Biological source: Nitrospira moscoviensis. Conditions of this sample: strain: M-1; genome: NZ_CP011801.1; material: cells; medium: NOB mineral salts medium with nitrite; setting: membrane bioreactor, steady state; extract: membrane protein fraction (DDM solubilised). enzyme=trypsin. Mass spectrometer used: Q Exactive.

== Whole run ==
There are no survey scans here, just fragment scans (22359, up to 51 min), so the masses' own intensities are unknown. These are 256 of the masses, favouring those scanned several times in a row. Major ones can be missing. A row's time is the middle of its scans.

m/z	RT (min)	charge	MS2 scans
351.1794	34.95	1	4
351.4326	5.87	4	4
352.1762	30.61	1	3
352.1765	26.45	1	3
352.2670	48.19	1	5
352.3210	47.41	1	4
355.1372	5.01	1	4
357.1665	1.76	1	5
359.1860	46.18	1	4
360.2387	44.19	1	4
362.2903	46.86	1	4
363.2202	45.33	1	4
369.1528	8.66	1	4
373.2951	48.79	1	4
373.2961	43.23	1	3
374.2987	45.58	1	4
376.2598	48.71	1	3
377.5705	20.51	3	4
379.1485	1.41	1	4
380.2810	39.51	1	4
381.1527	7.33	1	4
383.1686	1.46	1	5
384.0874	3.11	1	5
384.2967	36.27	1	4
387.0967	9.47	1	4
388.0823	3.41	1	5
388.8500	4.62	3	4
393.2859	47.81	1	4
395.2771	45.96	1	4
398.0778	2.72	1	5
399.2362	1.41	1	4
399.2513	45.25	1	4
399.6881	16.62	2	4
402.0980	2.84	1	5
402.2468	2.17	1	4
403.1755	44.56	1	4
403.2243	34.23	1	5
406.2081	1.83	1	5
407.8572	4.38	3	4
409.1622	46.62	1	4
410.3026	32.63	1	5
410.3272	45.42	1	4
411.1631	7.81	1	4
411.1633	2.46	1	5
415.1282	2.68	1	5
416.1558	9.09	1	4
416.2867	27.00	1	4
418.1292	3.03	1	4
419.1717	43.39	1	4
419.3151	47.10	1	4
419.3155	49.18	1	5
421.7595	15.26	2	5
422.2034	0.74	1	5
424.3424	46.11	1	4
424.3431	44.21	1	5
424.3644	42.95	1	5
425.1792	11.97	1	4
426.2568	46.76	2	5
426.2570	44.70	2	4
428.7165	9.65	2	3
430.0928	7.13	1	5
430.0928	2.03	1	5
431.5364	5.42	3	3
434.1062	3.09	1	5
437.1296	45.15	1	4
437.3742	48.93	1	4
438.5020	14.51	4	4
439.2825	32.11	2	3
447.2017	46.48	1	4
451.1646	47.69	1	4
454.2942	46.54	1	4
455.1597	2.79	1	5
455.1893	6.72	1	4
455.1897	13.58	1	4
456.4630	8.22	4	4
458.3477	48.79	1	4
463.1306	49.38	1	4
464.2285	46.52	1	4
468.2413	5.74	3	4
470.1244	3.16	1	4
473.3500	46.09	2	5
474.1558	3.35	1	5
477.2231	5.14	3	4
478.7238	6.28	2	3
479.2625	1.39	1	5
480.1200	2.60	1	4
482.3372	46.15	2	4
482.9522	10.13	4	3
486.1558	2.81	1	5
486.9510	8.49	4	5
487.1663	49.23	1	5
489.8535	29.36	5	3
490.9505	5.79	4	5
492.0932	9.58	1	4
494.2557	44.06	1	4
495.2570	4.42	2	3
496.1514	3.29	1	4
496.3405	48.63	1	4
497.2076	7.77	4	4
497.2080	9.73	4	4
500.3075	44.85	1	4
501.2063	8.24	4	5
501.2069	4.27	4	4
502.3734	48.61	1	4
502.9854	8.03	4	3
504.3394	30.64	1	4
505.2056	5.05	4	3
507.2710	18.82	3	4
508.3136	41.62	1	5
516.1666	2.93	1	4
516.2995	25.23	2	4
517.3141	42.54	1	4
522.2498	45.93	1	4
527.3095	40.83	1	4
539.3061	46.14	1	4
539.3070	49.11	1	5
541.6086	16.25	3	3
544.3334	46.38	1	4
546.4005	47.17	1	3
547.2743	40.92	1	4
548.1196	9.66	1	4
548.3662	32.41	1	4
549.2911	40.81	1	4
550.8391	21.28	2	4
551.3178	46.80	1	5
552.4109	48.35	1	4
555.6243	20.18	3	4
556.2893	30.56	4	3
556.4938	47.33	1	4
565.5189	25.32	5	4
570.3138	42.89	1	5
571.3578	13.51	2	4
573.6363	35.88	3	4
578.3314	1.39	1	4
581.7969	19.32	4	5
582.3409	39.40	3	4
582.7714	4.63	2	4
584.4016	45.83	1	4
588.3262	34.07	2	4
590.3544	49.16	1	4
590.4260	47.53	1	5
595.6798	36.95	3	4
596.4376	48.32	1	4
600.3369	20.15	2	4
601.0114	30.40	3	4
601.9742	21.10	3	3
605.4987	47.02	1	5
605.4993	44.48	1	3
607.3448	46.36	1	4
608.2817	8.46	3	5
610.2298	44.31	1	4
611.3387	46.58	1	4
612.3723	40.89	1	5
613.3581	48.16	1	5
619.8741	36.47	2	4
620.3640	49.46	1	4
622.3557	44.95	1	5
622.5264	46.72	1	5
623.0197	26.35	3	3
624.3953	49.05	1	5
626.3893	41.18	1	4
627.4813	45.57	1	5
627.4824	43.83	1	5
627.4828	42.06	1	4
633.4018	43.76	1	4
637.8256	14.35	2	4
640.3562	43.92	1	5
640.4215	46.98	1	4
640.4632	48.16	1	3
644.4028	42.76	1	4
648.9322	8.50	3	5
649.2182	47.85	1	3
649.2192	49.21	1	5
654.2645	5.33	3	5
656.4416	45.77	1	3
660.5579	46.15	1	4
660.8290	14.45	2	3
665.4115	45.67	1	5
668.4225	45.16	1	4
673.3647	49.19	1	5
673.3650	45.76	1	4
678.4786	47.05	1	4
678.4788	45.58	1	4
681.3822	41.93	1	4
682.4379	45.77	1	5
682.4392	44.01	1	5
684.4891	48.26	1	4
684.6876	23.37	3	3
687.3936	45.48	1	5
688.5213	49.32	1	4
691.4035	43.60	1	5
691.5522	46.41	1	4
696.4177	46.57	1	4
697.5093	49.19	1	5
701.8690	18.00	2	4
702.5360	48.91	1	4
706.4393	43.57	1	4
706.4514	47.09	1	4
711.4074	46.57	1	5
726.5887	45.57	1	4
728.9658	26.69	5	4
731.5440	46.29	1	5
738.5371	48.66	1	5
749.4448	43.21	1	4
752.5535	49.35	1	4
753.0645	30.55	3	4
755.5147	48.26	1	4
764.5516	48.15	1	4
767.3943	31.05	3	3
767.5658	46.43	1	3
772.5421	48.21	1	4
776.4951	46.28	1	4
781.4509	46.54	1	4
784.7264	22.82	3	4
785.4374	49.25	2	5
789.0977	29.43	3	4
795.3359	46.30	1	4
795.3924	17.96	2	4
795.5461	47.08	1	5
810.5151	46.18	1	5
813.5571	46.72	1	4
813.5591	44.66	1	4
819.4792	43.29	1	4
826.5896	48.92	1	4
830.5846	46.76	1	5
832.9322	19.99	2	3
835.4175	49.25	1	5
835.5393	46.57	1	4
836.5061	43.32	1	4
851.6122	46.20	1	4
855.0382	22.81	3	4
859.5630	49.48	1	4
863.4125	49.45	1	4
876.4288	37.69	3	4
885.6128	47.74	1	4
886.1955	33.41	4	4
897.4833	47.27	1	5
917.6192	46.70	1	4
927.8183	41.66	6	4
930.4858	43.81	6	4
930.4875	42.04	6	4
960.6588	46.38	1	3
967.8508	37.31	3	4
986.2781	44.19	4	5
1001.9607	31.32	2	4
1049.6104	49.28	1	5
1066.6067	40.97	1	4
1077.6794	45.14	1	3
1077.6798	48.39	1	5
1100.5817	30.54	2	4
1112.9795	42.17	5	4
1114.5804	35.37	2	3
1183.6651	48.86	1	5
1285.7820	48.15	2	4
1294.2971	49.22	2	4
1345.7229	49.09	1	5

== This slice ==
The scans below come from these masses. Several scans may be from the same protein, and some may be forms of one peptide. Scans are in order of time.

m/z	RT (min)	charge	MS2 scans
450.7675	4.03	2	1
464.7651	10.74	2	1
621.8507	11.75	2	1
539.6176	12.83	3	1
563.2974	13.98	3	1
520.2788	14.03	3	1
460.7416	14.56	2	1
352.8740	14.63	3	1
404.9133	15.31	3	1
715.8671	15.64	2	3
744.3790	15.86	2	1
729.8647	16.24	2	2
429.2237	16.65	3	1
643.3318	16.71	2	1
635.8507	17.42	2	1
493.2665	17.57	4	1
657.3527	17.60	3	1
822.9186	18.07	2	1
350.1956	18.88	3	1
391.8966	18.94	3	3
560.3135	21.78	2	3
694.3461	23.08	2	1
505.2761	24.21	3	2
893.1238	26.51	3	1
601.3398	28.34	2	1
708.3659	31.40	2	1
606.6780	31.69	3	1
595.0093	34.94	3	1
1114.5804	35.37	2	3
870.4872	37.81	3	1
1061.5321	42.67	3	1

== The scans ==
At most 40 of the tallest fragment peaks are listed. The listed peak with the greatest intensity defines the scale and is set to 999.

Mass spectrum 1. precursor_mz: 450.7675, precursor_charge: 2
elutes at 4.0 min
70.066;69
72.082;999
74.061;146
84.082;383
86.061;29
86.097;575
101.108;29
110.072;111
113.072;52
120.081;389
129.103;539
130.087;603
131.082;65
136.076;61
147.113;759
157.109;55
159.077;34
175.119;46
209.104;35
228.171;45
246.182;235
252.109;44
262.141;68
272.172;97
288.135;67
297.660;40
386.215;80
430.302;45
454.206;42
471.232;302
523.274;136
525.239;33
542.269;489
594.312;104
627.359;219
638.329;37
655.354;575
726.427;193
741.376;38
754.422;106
Identified fragments: 147.113 y1 +K; 246.182 y2 +V; 430.302 y4 +AL; 471.232 b4; 542.269 b5 +A; 655.354 b6 +L; 754.422 b7 +V; 129.103 y1-H2O; 130.087 y1-NH3; 228.171 y2-H2O; 454.206 b4-NH3; 525.239 b5-NH3; 638.329 b6-NH3; 627.359 a6; 726.427 a7; 72.082 imm(V); 84.082 imm(K-NH3); 86.097 imm(L/I); 101.108 imm(K)
Possible peptides:
- RQADALVK [confident, 99%]

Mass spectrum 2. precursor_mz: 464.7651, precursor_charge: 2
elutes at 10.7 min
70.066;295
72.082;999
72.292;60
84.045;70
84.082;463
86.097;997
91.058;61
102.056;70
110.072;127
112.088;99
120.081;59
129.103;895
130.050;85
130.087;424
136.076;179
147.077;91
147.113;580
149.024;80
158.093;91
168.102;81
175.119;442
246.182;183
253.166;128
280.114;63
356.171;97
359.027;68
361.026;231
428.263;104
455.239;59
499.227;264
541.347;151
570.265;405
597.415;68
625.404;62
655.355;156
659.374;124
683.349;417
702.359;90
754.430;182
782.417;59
Compared with scan 1, the neutral mass is about 28.00 Da heavier. Shared peaks include scan 1's y1 and y2. Shifted by that mass: scan 1's b4 to 499.227, b5 to 570.265, b6 to 683.349, b7 to 782.417.
Identified fragments: 147.113 y1 +K; 246.182 y2 +V; 499.227 b4; 570.265 b5 +A; 683.349 b6 +L; 782.417 b7 +V; 129.103 y1-H2O; 130.087 y1-NH3; 655.355 a6; 72.082 imm(V); 84.045 imm(Q-NH3); 84.082 imm(K-NH3); 86.097 imm(L/I); 112.088 imm(R-NH3)
Possible peptides:
- (+27.99)-RQADALVK [likely, 75%]
- something unlisted [unlikely, 25%]

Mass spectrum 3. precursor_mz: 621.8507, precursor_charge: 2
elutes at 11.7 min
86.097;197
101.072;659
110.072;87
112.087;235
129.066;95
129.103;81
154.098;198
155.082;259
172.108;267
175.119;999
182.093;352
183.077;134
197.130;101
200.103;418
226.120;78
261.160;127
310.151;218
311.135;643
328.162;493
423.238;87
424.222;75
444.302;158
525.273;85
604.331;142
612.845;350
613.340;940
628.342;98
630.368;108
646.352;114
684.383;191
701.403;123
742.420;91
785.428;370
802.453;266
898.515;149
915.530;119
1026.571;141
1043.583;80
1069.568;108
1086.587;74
Identified fragments: 175.119 y1 +R; 444.302 y3 +LR; 630.368 y5 +GE; 701.403 y6 +A; 802.453 y7 +T; 915.530 y8 +I; 1043.583 y9 +Q; 200.103 b2 +QA; 328.162 b3 +Q; 684.383 y6-NH3; 785.428 y7-NH3; 898.515 y8-NH3; 1026.571 y9-NH3; 182.093 b2-H2O; 183.077 b2-NH3; 310.151 b3-H2O; 311.135 b3-NH3; 423.238 b4-H2O; 424.222 b4-NH3; 525.273 b5-NH3; 101.072 a1; 172.108 a2; 612.845 precursor-H2O^2; 129.066 int. AG; 86.097 imm(L/I); 112.087 imm(R-NH3)
Possible peptides:
- QAQITAGELRR [confident, 99%]

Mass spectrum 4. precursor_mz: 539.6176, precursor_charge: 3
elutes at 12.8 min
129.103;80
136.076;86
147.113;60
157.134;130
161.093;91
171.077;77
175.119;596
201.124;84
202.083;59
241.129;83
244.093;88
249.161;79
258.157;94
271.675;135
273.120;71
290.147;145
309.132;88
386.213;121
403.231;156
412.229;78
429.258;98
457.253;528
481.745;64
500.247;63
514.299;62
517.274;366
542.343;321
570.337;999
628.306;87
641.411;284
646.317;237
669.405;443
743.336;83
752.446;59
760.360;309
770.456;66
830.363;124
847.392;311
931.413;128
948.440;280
Identified fragments: 175.119 y1 +R; 290.147 y2 +D; 403.231 y3 +L; 517.274 y4 +N; 646.317 y5 +E; 760.360 y6 +N; 847.392 y7 +S; 948.440 y8 +T; 258.157 b2 +TR; 386.213 b3 +Q; 457.253 b4 +A; 570.337 b5 +L; 669.405 b6 +V; 770.456 b7 +T; 273.120 y2-NH3; 500.247 y4-NH3; 628.306 y5-H2O; 743.336 y6-NH3; 830.363 y7-NH3; 931.413 y8-NH3; 241.129 b2-NH3; 752.446 b7-H2O; 429.258 a4; 542.343 a5; 641.411 a6; 201.124 int. VT; 202.083 int. SN; 244.093 int. NE
Possible peptides:
- TRQALVTSNENLDR [confident, 99%]

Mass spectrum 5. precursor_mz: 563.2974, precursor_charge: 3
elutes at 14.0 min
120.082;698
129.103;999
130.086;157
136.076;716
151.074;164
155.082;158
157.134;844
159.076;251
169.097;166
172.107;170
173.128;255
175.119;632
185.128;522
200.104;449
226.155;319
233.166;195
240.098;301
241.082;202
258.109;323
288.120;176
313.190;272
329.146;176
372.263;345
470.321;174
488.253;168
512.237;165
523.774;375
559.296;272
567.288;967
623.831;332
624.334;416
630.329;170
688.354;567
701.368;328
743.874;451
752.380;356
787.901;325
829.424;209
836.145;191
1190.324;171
Identified fragments: 175.119 y1 +R; 488.253 y9^2; 523.774 y10^2 +A; 567.288 y11^2 +S; 623.831 y12^2 +L; 688.354 y13^2 +E; 752.380 y14^2 +Q; 787.901 y15^2 +A; 185.128 b2 +LA; 313.190 b3 +Q; 559.296 y5-NH3; 630.329 y6-NH3; 701.368 y7-NH3; 829.424 y8-NH3; 743.874 y14-NH3^2; 624.334 b6-H2O; 157.134 a2; 159.076 int. SA; 172.107 int. AQ-CO; 200.104 int. AQ; 240.098 int. QE-H2O; 258.109 int. QE; 288.120 int. SAE; 329.146 int. AQE
Possible peptides:
- LAQELSAEQAAGSRTR [confident, 99%]

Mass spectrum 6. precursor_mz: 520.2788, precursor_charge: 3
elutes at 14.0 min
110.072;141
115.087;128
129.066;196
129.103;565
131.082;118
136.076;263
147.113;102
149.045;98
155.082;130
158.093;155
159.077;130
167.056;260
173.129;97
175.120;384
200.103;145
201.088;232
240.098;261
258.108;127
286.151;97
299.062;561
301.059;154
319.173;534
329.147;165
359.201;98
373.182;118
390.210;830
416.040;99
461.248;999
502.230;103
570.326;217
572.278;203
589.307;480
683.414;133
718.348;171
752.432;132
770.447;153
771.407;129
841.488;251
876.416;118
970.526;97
Identified fragments: 175.120 y1 +R; 319.173 y3 +GS; 390.210 y4 +A; 461.248 y5 +A; 589.307 y6 +Q; 718.348 y7 +E; 876.416 y9 +SA; 570.326 b5; 683.414 b6 +L; 770.447 b7 +S; 841.488 b8 +A; 970.526 b9 +E; 158.093 y1-NH3; 373.182 y4-NH3; 572.278 y6-NH3; 286.151 y6-H2O^2; 752.432 b7-H2O; 129.066 int. AG; 131.082 int. SA-CO; 159.077 int. SA; 200.103 int. AQ; 201.088 int. AE; 240.098 int. QE-H2O; 258.108 int. QE; 329.147 int. AQE
Possible peptides:
- KLAQELSAEQAAGSR [confident, 99%]

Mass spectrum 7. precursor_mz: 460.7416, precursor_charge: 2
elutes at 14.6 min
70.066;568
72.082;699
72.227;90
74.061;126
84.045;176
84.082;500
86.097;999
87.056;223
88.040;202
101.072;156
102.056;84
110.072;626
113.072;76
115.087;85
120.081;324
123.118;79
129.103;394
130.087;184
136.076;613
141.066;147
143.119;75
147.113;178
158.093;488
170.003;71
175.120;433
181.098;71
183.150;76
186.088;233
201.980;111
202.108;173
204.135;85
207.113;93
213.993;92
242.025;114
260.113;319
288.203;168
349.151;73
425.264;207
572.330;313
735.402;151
Identified fragments: 175.120 y1 +R; 288.203 y2 +I; 425.264 y3 +H; 572.330 y4 +F; 735.402 y5 +Y; 186.088 b2 +NA; 349.151 b3 +Y; 87.056 a1; 158.093 a2; 86.097 imm(L/I); 110.072 imm(H); 120.081 imm(F); 136.076 imm(Y)
Possible peptides:
- NAYFHIR [confident, 98%]

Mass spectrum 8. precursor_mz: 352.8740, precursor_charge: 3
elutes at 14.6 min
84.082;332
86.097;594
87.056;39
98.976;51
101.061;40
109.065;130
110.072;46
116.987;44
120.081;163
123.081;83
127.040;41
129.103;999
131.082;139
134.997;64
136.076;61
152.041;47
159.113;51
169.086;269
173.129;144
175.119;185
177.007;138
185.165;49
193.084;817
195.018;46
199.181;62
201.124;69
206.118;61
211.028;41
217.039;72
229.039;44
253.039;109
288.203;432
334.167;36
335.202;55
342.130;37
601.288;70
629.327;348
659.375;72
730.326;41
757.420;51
Identified fragments: 175.119 y1 +R; 288.203 y2 +L; 629.327 y5 +PED; 757.420 y6 +K; 159.113 a2; 342.130 int. PED; 84.082 imm(K-NH3); 86.097 imm(L/I)
Possible peptides:
- VSLKPEDLR [confident, 99%]

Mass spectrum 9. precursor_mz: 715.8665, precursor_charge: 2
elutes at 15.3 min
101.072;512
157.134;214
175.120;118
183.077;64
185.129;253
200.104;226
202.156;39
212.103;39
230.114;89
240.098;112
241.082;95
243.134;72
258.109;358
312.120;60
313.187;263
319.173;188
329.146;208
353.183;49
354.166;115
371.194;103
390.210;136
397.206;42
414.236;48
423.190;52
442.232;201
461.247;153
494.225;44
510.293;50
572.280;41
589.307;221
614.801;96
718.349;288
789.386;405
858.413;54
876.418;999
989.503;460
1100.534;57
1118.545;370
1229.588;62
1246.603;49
Against scan 6, the neutral mass is about 128.10 Da lighter. Recurring here: that scan's y1, y3, y4, y5, y6, y7 and y9. Shifted by that mass: scan 6's b5 to 442.232 (b4 here).
Identified fragments: 175.120 y1 +R; 319.173 y3 +GS; 390.210 y4 +A; 461.247 y5 +A; 589.307 y6 +Q; 718.349 y7 +E; 789.386 y8 +A; 876.418 y9 +S; 989.503 y10 +L; 1118.545 y11 +E; 1246.603 y12 +Q; 185.129 b2 +LA; 313.187 b3 +Q; 442.232 b4 +E; 572.280 y6-NH3; 858.413 y9-H2O; 1100.534 y11-H2O; 1229.588 y12-NH3; 614.801 y12-H2O^2; 157.134 a2; 414.236 a4; 200.104 int. AQ; 230.114 int. QE-CO; 240.098 int. QE-H2O; 243.134 int. EL; 258.109 int. QE; 329.146 int. AQE; 353.183 int. QEL-H2O; 371.194 int. QEL; 101.072 imm(Q)
Possible peptides:
- LAQELSAEQAAGSR [confident, 99%]

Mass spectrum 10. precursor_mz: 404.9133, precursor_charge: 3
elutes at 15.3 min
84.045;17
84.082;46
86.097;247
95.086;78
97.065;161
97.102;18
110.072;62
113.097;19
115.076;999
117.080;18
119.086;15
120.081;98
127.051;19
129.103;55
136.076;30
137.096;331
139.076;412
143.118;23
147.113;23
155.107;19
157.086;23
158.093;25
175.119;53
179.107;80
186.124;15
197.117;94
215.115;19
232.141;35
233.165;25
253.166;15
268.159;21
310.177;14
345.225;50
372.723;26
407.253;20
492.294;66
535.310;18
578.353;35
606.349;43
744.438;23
Identified fragments: 175.119 y1 +R; 232.141 y2 +G; 345.225 y3 +L; 492.294 y4 +F; 407.253 b3 +IRH; 535.310 b5 +AG; 268.159 b5^2; 606.349 b6 +A; 158.093 y1-NH3; 215.115 y2-NH3; 253.166 b2-NH3; 578.353 a6; 86.097 imm(L/I); 110.072 imm(H); 120.081 imm(F)
Possible peptides:
- IRHAGALFLGR at M+2 [confident, 98%]

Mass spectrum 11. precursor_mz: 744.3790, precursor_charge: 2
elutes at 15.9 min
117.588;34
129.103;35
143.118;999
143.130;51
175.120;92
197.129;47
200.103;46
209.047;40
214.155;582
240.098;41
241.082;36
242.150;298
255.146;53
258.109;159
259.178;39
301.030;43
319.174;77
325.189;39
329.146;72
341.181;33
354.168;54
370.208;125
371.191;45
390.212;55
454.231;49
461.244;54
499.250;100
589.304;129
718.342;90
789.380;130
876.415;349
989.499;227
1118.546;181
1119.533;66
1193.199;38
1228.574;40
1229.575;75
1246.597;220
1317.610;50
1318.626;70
Against scan 9, the neutral mass is about 57.03 Da heavier. Recurring here: that scan's y5, y6, y7, y8, y9, y10, y11 and y12. Shifted by that mass: scan 9's b2 to 242.150, b3 to 370.208, b4 to 499.250.
Identified fragments: 175.120 y1 +R; 319.174 y3 +GS; 390.212 y4 +A; 461.244 y5 +A; 589.304 y6 +Q; 718.342 y7 +E; 789.380 y8 +A; 876.415 y9 +S; 989.499 y10 +L; 1118.546 y11 +E; 1246.597 y12 +Q; 242.150 b2 +(+57.02)-LA; 370.208 b3 +Q; 499.250 b4 +E; 1228.574 y12-H2O; 1229.575 y12-NH3; 143.118 a1; 214.155 a2; 200.103 int. AQ; 240.098 int. QE-H2O; 258.109 int. QE; 329.146 int. AQE; 371.191 int. QEL
Possible peptides:
- (+57.02)-LAQELSAEQAAGSR [likely, 65%]
- something unlisted [unlikely, 35%]

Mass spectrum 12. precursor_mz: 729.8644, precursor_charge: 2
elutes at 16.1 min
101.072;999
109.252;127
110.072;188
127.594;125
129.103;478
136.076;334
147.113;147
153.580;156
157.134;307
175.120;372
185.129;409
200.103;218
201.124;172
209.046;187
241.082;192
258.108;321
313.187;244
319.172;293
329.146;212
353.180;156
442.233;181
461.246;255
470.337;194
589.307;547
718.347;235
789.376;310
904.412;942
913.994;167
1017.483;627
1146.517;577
Compared with scan 9, this peptide measures about 28.00 Da heavier. Recurring here: that scan's b3, b4, y1, y3, y5, y6, y7 and y8. Shifted by that mass: that scan's y9 to 904.412, y10 to 1017.483, y11 to 1146.517.
Identified fragments: 175.120 y1 +R; 319.172 y3 +GS; 461.246 y5 +AA; 589.307 y6 +Q; 718.347 y7 +E; 789.376 y8 +A; 904.412 y9 +S(+27.99); 1017.483 y10 +L; 1146.517 y11 +E; 185.129 b2 +LA; 313.187 b3 +Q; 442.233 b4 +E; 157.134 a2; 200.103 int. AQ; 258.108 int. QE; 329.146 int. AQE; 101.072 imm(Q)
Possible peptides:
- LAQELS(+27.99)AEQAAGSR [probable, 90%]

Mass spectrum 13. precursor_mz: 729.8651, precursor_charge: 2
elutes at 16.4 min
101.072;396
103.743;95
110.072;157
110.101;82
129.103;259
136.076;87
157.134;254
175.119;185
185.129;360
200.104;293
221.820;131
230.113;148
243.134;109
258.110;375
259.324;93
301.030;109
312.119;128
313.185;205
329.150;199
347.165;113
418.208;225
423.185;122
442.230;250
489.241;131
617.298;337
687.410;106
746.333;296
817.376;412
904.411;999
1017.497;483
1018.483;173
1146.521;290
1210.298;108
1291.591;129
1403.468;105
The same precursor as scan 12 and at about the same time. A modification may sit on another residue here, which would move the fragments between the two sites. Shared peaks include scan 12's b2, b3, b4, y1, y9, y10 and y11.
Identified fragments: 175.119 y1 +R; 347.165 y3 +GS(+27.99); 418.208 y4 +A; 489.241 y5 +A; 617.298 y6 +Q; 746.333 y7 +E; 817.376 y8 +A; 904.411 y9 +S; 1017.497 y10 +L; 1146.521 y11 +E; 185.129 b2 +LA; 313.185 b3 +Q; 442.230 b4 +E; 157.134 a2; 200.104 int. AQ; 230.113 int. QE-CO; 243.134 int. EL; 258.110 int. QE; 101.072 imm(Q)
Possible peptides:
- LAQELSAEQAAGS(+27.99)R [probable, 85%]
- something unlisted [unlikely, 15%]

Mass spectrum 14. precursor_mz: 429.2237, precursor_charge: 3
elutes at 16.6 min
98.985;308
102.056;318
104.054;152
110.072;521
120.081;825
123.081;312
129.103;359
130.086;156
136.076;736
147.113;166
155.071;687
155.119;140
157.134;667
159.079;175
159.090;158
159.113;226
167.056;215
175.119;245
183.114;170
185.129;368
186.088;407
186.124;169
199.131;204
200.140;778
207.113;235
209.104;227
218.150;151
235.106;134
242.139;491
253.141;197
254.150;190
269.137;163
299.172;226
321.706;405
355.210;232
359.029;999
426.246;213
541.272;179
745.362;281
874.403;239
Identified fragments: 147.113 y1 +K; 218.150 y2 +A; 355.210 y3 +H; 426.246 y4 +A; 541.272 y5 +D; 745.362 y7 +GF; 874.403 y8 +E; 185.129 b2 +LA; 299.172 b3 +N; 129.103 y1-H2O; 130.086 y1-NH3; 200.140 y2-H2O; 157.134 a2; 102.056 imm(E); 110.072 imm(H); 120.081 imm(F)
Possible peptides:
- LANIEGFDAHAK [confident, 99%]

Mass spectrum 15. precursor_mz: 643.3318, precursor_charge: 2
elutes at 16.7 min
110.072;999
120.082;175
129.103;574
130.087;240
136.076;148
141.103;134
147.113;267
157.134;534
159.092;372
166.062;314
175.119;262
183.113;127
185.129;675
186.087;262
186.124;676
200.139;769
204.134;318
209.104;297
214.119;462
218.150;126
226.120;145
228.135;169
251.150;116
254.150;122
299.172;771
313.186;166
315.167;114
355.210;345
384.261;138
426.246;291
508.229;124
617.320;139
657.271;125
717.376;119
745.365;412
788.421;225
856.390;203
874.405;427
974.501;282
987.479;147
The same neutral mass as scan 14, at another charge and at about the same time. The peaks in common include scan 14's b2, b3, y1, y2, y3, y4, y7 and y8.
Identified fragments: 147.113 y1 +K; 218.150 y2 +A; 355.210 y3 +H; 426.246 y4 +A; 745.365 y7 +GFD; 874.405 y8 +E; 185.129 b2 +LA; 299.172 b3 +N; 129.103 y1-H2O; 130.087 y1-NH3; 200.139 y2-H2O; 856.390 y8-H2O; 157.134 a2; 186.087 int. AN; 209.104 int. AH; 228.135 int. NI; 110.072 imm(H); 120.082 imm(F)
Possible peptides:
- LANIEGFDAHAK [confident, 99%]

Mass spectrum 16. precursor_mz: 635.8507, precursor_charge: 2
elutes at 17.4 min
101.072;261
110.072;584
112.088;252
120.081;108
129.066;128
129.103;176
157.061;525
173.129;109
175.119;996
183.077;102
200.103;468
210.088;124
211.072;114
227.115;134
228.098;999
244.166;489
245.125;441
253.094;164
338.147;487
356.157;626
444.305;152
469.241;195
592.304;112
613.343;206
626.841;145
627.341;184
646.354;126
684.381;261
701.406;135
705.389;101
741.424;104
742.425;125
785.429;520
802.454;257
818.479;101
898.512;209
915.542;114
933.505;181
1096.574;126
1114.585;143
Against scan 3, the neutral mass is about 28.00 Da heavier. Shared peaks include that scan's y1, y3, y6, y7 and y8. Shifted by that mass: scan 3's b2 to 228.098, b3 to 356.157.
Identified fragments: 175.119 y1 +R; 444.305 y3 +LR; 701.406 y6 +AGE; 802.454 y7 +T; 915.542 y8 +I; 157.061 b1 +(+27.99)-Q; 228.098 b2 +A; 356.157 b3 +Q; 469.241 b4 +I; 1096.574 b10; 613.343 y5-NH3; 684.381 y6-NH3; 785.429 y7-NH3; 898.512 y8-NH3; 210.088 b2-H2O; 211.072 b2-NH3; 338.147 b3-H2O; 129.066 a1; 200.103 a2; 626.841 precursor-H2O^2; 101.072 imm(Q); 112.088 imm(R-NH3); 627.341 precursor-H2O^2 13C
Possible peptides:
- (+27.99)-QAQITAGELRR [probable, 90%]

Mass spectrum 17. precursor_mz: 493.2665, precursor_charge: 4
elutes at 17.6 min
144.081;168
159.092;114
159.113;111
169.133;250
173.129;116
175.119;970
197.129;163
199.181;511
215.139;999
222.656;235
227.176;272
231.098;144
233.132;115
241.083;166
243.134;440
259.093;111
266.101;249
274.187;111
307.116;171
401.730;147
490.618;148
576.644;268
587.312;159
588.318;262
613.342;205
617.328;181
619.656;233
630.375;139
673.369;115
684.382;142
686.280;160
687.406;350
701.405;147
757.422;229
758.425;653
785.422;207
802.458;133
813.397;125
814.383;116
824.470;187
Against scan 3, this peptide measures about 727.35 Da heavier. Shared peaks include that scan's y1, y5, y6 and y7.
Identified fragments: 175.119 y1 +R; 222.656 y3^2 +LR; 630.375 y5 +GE; 701.405 y6 +A; 802.458 y7 +T; 401.730 y7^2; 490.618 y13^3; 576.644 y15^3 +EE; 619.656 y16^3 +E; 243.134 b2 +LE; 613.342 y5-NH3; 684.382 y6-NH3; 785.422 y7-NH3; 215.139 a2; 231.098 int. EE-CO; 241.083 int. EE-H2O; 259.093 int. EE
Possible peptides:
- LEEEARQAQITAGELRR [confident, 99%]

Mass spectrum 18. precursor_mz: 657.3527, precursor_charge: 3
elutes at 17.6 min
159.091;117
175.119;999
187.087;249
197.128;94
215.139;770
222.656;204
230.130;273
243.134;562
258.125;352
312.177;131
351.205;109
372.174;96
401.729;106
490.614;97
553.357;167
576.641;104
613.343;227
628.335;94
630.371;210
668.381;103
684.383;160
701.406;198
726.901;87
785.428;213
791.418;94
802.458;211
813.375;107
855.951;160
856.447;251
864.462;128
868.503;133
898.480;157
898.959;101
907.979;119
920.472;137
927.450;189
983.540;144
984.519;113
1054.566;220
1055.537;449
Same neutral mass as scan 17, at another charge and at about the same time. Recurring here: scan 17's b2, y1, y3^2, y5, y6, y7, y7^2 and y15^3.
Identified fragments: 175.119 y1 +R; 222.656 y3^2 +LR; 630.371 y5 +GE; 701.406 y6 +A; 351.205 y6^2; 802.458 y7 +T; 401.729 y7^2; 864.462 y15^2; 576.641 y15^3; 243.134 b2 +LE; 372.174 b3 +E; 927.450 b8; 898.480 b16^2; 613.343 y5-NH3; 684.383 y6-NH3; 785.428 y7-NH3; 726.901 y13-NH3^2; 791.418 y14-NH3^2; 855.951 y15-NH3^2; 920.472 y16-NH3^2; 215.139 a2; 856.447 y15-NH3^2 13C
Possible peptides:
- LEEEARQAQITAGELRR [confident, 99%]

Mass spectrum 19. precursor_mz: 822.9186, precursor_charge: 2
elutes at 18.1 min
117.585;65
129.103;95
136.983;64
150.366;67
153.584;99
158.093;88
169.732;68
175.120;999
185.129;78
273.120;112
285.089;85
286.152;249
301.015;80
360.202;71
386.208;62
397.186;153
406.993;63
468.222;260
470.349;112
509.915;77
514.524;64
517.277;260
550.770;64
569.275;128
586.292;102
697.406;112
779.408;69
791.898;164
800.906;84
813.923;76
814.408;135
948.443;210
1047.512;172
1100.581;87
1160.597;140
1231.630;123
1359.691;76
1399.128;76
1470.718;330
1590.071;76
Compared with scan 4, this peptide measures about 27.99 Da heavier. Shared peaks include that scan's y1, y4 and y8. Moved by the same mass: that scan's b2 to 286.152, b6 to 697.406.
Identified fragments: 175.120 y1 +R; 517.277 y4 +NLD; 948.443 y8; 1047.512 y9 +V; 1160.597 y10 +L; 1231.630 y11 +A; 1359.691 y12 +Q; 286.152 b2 +(+27.99)-TR; 697.406 b6; 1470.718 b13; 158.093 y1-NH3; 273.120 y2-NH3; 397.186 b3-NH3; 468.222 b4-NH3; 813.923 precursor-H2O^2; 814.408 precursor-NH3^2; 185.129 int. AL
Possible peptides:
- (+27.99)-TRQALVTSNENLDR [probable, 90%]

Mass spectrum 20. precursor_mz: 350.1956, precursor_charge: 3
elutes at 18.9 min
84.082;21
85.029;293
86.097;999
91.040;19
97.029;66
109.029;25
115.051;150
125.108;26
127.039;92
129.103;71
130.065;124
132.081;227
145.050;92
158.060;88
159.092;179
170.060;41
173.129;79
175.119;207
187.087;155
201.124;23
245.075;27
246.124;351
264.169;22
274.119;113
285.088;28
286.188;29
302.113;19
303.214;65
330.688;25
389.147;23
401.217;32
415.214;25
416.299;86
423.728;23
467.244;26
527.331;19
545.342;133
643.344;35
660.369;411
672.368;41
Identified fragments: none made
Possible peptides: no confident match

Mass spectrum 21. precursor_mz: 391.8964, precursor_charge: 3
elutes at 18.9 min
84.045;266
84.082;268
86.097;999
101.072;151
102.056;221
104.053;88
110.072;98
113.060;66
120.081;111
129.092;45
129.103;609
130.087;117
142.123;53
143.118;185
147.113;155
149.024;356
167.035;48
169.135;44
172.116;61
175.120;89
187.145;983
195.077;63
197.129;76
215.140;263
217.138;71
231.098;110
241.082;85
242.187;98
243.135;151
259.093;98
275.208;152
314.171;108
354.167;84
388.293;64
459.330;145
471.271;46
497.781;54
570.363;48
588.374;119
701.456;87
Identified fragments: 147.113 y1 +K; 275.208 y2 +K; 388.293 y3 +L; 459.330 y4 +A; 588.374 y5 +E; 701.456 y6 +L; 215.140 b2 +TL; 129.103 y1-H2O; 130.087 y1-NH3; 570.363 y5-H2O; 471.271 y8-H2O^2; 197.129 b2-H2O; 187.145 a2; 231.098 int. EE-CO; 241.082 int. EE-H2O; 242.187 int. LK; 243.135 int. LE; 259.093 int. EE; 314.171 int. LEA; 84.045 imm(E-H2O); 84.082 imm(K-NH3); 86.097 imm(L/I); 102.056 imm(E)
Possible peptides:
- TLEELEALKK [confident, 99%]

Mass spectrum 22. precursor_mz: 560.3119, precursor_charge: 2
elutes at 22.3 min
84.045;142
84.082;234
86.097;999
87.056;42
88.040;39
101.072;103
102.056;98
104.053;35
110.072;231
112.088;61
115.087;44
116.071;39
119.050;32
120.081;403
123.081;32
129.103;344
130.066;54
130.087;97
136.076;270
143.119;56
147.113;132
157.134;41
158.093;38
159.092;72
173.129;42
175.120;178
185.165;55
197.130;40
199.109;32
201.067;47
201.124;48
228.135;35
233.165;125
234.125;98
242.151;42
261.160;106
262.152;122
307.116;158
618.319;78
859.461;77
Identified fragments: 147.113 y1 +K; 261.160 y3 +GG; 618.319 b4; 859.461 b6 +QI; 129.103 y1-H2O; 130.087 y1-NH3; 228.135 int. IGG; 84.045 imm(Q-NH3); 84.082 imm(K-NH3); 86.097 imm(L/I); 101.072 imm(Q); 104.053 imm(M); 112.088 imm(R-NH3); 159.092 imm(W)
Possible peptides:
- WM(+15.99)RKQIGGK [unlikely, 30%]
- something unlisted [likely, 70%]

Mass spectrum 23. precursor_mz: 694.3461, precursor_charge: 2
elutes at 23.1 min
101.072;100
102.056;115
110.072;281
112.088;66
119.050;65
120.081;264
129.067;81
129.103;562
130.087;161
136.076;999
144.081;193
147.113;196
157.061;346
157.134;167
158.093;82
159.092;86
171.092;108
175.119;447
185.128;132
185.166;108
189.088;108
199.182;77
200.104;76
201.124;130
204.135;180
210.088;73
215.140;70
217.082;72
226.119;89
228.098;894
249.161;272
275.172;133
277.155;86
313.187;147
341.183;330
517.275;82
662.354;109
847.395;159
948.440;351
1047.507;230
Relative to scan 19, the neutral mass is about 257.14 Da lighter. Shared peaks include that scan's y1, y4, y8 and y9.
Identified fragments: 175.119 y1 +R; 517.275 y4 +NLD; 847.395 y7 +SNE; 948.440 y8 +T; 1047.507 y9 +V; 157.061 b1 +(+27.99)-Q; 228.098 b2 +A; 341.183 b3 +L; 158.093 y1-NH3; 210.088 b2-H2O; 129.067 a1; 200.104 a2; 313.187 a3; 157.134 int. AL-CO; 185.128 int. AL; 189.088 int. TS; 201.124 int. VT; 101.072 imm(Q); 102.056 imm(E); 112.088 imm(R-NH3)
Possible peptides:
- (+27.99)-QALVTSNENLDR [probable, 90%]

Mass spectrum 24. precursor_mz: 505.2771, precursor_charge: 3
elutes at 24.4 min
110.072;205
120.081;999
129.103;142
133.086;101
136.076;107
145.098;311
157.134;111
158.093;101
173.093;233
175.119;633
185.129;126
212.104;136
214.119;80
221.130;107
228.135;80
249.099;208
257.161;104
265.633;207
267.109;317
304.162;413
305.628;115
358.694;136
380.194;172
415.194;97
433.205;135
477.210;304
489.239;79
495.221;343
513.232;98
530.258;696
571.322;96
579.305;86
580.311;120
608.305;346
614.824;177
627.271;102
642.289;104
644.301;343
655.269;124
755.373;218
Identified fragments: 175.119 y1 +R; 358.694 y6^2; 579.305 y11^2; 614.824 y12^2 +A; 173.093 b2 +TA; 158.093 y1-NH3; 145.098 a2
Possible peptides:
- TAIAAALADAENRAR [probable, 90%]
Probably co-isolated: EHIDIFINPEER (3+), giving 267.109 b2; 304.162 y2; 380.194 b3; 433.205 y3; 495.221 b4; 530.258 y4; 608.305 b5; 644.301 y5; 755.373 b6

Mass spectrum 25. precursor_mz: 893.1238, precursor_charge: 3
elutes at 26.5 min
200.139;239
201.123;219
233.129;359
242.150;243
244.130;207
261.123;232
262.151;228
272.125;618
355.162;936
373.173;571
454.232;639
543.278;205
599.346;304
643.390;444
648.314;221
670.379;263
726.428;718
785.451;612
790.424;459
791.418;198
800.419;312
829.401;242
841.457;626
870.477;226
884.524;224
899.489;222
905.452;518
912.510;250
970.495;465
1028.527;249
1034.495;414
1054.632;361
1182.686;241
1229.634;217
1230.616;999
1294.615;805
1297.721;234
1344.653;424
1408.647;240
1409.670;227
Identified fragments: none made
Possible peptides: unknown

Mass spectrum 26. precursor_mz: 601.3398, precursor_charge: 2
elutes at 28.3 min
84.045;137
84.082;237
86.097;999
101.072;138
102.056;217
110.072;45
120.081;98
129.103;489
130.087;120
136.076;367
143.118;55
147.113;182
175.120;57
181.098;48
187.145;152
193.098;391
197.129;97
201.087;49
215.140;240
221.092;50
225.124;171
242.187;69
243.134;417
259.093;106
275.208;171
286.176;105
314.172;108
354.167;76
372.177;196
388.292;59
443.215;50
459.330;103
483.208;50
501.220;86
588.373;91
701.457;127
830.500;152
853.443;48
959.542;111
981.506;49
Compared with scan 21, the neutral mass is about 28.00 Da heavier. Recurring here: that scan's y1, y2, y3, y4, y5 and y6. Shifted by that mass: scan 21's b2 to 243.134.
Identified fragments: 147.113 y1 +K; 275.208 y2 +K; 388.292 y3 +L; 459.330 y4 +A; 588.373 y5 +E; 701.457 y6 +L; 830.500 y7 +E; 959.542 y8 +E; 243.134 b2 +(+27.99)-TL; 372.177 b3 +E; 501.220 b4 +E; 129.103 y1-H2O; 130.087 y1-NH3; 286.176 y5-NH3^2; 225.124 b2-H2O; 354.167 b3-H2O; 483.208 b4-H2O; 102.056 a1; 215.140 a2; 201.087 int. EA; 242.187 int. LK; 259.093 int. EE; 314.172 int. LEA; 443.215 int. ELEA; 84.045 imm(E-H2O); 84.082 imm(K-NH3); 86.097 imm(L/I)
Possible peptides:
- (+27.99)-TLEELEALKK [likely, 80%]
- something unlisted [unlikely, 20%]

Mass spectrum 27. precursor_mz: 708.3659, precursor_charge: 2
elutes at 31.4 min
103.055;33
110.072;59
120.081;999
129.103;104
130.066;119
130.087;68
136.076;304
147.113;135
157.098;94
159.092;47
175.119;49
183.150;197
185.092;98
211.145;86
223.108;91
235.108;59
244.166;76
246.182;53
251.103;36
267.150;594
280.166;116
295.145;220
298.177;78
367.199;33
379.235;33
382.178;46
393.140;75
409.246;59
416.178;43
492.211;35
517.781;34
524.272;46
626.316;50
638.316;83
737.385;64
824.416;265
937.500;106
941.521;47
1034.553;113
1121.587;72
Identified fragments: 147.113 y1 +K; 246.182 y2 +V; 409.246 y3 +Y; 524.272 y4 +D; 638.316 y5 +N; 737.385 y6 +V; 824.416 y7 +S; 937.500 y8 +L; 1034.553 y9 +P; 517.781 y9^2; 1121.587 y10 +S; 295.145 b2 +FF; 382.178 b3 +S; 129.103 y1-H2O; 130.087 y1-NH3; 626.316 y11-NH3^2; 267.150 a2; 157.098 int. SP-CO; 183.150 int. PL-CO; 185.092 int. SP; 211.145 int. PL; 235.108 int. FS; 280.166 int. SPL-H2O; 298.177 int. SPL; 393.140 int. NDY; 416.178 int. SVND; 492.211 int. VNDY; 120.081 imm(F); 136.076 imm(Y)
Possible peptides:
- FFSPLSVNDYVK [confident, 99%]

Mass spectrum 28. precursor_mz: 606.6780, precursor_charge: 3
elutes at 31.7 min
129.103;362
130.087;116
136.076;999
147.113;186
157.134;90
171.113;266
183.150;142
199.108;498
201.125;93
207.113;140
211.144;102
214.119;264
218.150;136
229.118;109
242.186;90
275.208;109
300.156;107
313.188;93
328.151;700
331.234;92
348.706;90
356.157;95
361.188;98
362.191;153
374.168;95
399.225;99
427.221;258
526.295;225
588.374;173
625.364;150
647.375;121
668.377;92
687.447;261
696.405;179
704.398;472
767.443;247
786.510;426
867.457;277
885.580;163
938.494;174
Identified fragments: 147.113 y1 +K; 218.150 y2 +A; 331.234 y3 +I; 647.375 y6 +TNT; 704.398 y7 +G; 867.457 y8 +Y; 938.494 y9 +A; 171.113 b2 +LG; 526.295 b6; 625.364 b7 +V; 696.405 b8 +A; 767.443 b9 +A; 129.103 y1-H2O; 130.087 y1-NH3; 201.125 y2-NH3; 214.119 int. GGV; 313.188 int. AVAA; 374.168 int. GTNT; 136.076 imm(Y)
Possible peptides:
- LGGVQAVAALAYGTNTIAK [confident, 99%]

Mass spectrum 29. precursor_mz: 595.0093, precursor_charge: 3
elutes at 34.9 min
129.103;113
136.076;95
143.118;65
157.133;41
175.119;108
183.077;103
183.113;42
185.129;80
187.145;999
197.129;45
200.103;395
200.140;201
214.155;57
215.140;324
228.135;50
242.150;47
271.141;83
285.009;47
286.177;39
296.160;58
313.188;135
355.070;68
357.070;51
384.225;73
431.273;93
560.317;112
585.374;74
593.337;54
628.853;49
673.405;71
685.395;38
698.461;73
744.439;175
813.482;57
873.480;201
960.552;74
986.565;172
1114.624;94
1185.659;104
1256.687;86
Identified fragments: 175.119 y1 +R; 431.273 y3 +KQ; 560.317 y4 +E; 673.405 y5 +I; 744.439 y6 +A; 873.480 y7 +E; 986.565 y8 +L; 1114.624 y9 +Q; 1185.659 y10 +A; 593.337 y10^2; 1256.687 y11 +A; 628.853 y11^2; 685.395 y12^2 +L; 215.140 b2 +TL; 286.177 b3 +A; 197.129 b2-H2O; 187.145 a2; 157.133 int. LA-CO; 185.129 int. LA; 200.103 int. AQ; 214.155 int. QL-CO; 242.150 int. QL; 271.141 int. AAQ; 313.188 int. LAQ; 384.225 int. AQLA
Possible peptides:
- TLAQLAAQLEAIEKQR [confident, 99%]

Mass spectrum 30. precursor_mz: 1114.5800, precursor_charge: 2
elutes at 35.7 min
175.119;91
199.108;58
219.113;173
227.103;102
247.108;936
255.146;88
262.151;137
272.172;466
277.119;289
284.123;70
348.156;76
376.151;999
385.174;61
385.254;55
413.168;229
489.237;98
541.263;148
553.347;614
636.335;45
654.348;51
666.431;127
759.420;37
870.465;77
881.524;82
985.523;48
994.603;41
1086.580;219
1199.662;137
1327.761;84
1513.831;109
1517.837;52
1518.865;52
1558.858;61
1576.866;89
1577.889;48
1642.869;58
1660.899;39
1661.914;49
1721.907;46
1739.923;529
Identified fragments: none made
Possible peptides: none found

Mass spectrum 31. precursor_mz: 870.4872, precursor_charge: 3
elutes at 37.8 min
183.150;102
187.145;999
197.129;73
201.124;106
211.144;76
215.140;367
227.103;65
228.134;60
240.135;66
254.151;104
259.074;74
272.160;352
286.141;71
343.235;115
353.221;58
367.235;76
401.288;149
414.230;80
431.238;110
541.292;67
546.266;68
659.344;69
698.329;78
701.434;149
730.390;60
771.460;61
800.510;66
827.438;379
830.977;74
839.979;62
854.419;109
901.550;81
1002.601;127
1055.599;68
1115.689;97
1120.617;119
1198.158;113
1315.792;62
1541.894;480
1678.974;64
Identified fragments: 401.288 y3 +LLR; 701.434 y6 +GKD; 800.510 y7 +V; 901.550 y8 +T; 1002.601 y9 +T; 1115.689 y10 +L; 1315.792 y12 +SI; 1541.894 y14 +PE; 771.460 y14^2; 1678.974 y15 +H; 839.979 y15^2; 1055.599 y19^2; 1198.158 y22^2 +GVE; 215.140 b2 +TL; 272.160 b3 +G; 830.977 y15-H2O^2; 197.129 b2-H2O; 254.151 b3-H2O; 353.221 b4-H2O; 187.145 a2; 201.124 int. SI; 227.103 int. PE; 228.134 int. VQ; 286.141 int. GVE
Possible peptides:
- TLGVEGVQFHPESILTTVGKDLLR [confident, 99%]

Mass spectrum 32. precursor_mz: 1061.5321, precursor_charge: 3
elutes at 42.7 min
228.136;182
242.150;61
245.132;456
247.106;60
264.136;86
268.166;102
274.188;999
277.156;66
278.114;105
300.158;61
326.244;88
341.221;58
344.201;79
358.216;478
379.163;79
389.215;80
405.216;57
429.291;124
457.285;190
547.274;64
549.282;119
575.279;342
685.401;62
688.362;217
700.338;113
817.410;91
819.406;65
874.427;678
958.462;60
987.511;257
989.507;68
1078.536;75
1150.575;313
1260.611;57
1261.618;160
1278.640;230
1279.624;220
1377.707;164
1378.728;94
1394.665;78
Identified fragments: 274.188 y2 +VR; 389.215 y3 +D; 575.279 y5 +GE; 688.362 y6 +L; 817.410 y7 +E; 874.427 y8 +G; 987.511 y9 +L; 1150.575 y10 +Y; 1278.640 y11 +Q; 1377.707 y12 +V; 245.132 b2 +ML; 358.216 b3 +L; 457.285 b4 +V; 685.401 b6 +ID; 1261.618 y11-NH3; 1394.665 b12-H2O; 429.291 a4; 228.136 int. NL; 277.156 int. YL; 278.114 int. NY; 300.158 int. LGE; 326.244 int. LLV; 341.221 int. LVQ; 379.163 int. TYN; 405.216 int. QYL
Possible peptides:
- MLLVIDNYDSFTYNLVQYLGELGEDVR at M+3 [probable, 95%]

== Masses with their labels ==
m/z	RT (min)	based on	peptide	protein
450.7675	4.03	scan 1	RQADALVK	OmpA-like domain-containing protein (A0A0K2GD97)
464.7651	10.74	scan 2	(+27.99)-RQADALVK (uncertain)	OmpA-like domain-containing protein (A0A0K2GD97), if the peptide is right
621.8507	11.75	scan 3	QAQITAGELRR	OmpA-like domain-containing protein (A0A0K2GD97)
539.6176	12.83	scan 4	TRQALVTSNENLDR	OmpA-like domain-containing protein (A0A0K2GD97)
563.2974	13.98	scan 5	LAQELSAEQAAGSRTR	OmpA-like domain-containing protein (A0A0K2GD97)
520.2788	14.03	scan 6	KLAQELSAEQAAGSR	OmpA-like domain-containing protein (A0A0K2GD97)
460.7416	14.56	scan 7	NAYFHIR	hisD
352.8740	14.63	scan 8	VSLKPEDLR	hisD
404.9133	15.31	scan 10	IRHAGALFLGR at M+2	hisD
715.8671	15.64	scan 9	LAQELSAEQAAGSR	OmpA-like domain-containing protein (A0A0K2GD97)
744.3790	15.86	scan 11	(+57.02)-LAQELSAEQAAGSR (uncertain)	OmpA-like domain-containing protein (A0A0K2GD97), if the peptide is right
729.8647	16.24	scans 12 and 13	LAQELS(+27.99)AEQAAGSR	OmpA-like domain-containing protein (A0A0K2GD97)
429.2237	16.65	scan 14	LANIEGFDAHAK	hisD
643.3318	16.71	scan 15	LANIEGFDAHAK	hisD
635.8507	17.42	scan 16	(+27.99)-QAQITAGELRR	OmpA-like domain-containing protein (A0A0K2GD97)
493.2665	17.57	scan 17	LEEEARQAQITAGELRR	OmpA-like domain-containing protein (A0A0K2GD97)
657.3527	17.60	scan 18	LEEEARQAQITAGELRR	OmpA-like domain-containing protein (A0A0K2GD97)
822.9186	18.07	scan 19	(+27.99)-TRQALVTSNENLDR	OmpA-like domain-containing protein (A0A0K2GD97)
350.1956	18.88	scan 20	no label	-
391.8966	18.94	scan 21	TLEELEALKK	OmpA-like domain-containing protein (A0A0K2GD97)
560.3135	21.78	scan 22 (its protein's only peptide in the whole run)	WM(+15.99)RKQIGGK (only a guess)	Putative death-on-curing family protein (A0A0K2G8P7), if the peptide is right (rests on one peptide)
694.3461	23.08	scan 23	(+27.99)-QALVTSNENLDR	OmpA-like domain-containing protein (A0A0K2GD97)
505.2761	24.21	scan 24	TAIAAALADAENRAR	OmpA-like domain-containing protein (A0A0K2GD97)
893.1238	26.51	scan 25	no label	-
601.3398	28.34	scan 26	(+27.99)-TLEELEALKK (uncertain)	OmpA-like domain-containing protein (A0A0K2GD97), if the peptide is right
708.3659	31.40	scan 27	FFSPLSVNDYVK	hisD
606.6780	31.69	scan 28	LGGVQAVAALAYGTNTIAK	hisD
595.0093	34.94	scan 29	TLAQLAAQLEAIEKQR	Uncharacterized protein (A0A0K2G984)
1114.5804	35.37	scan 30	no label	-
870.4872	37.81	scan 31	TLGVEGVQFHPESILTTVGKDLLR	pabA
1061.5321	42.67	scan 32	MLLVIDNYDSFTYNLVQYLGELGEDVR at M+3	pabA

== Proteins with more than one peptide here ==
- Scans 1, 3, 4, 5, 6, 9, 12, 13, 16, 17, 18, 19, 21, 23 and 24: 10 peptides of OmpA-like domain-containing protein (NITMOv2_2507, A0A0K2GD97). These scans cover residues 28-37, 48-55, 63-91, 106-122 and 167-181 of its 513 residues. Scans 2, 11 and 26 may belong here too.
- Scans 7, 8, 10, 14, 15, 27 and 28: 6 peptides of Histidinol dehydrogenase (hisD, A0A0K2G8J1). These scans cover residues 58-66, 74-80, 185-203, 341-351, 376-387 and 409-420 of its 427 residues.
- Scans 31 and 32: 2 peptides of Aminodeoxychorismate synthase, subunit II (pabA, A0A0K2GDM0). These scans cover residues 1-27 and 159-182 of its 187 residues.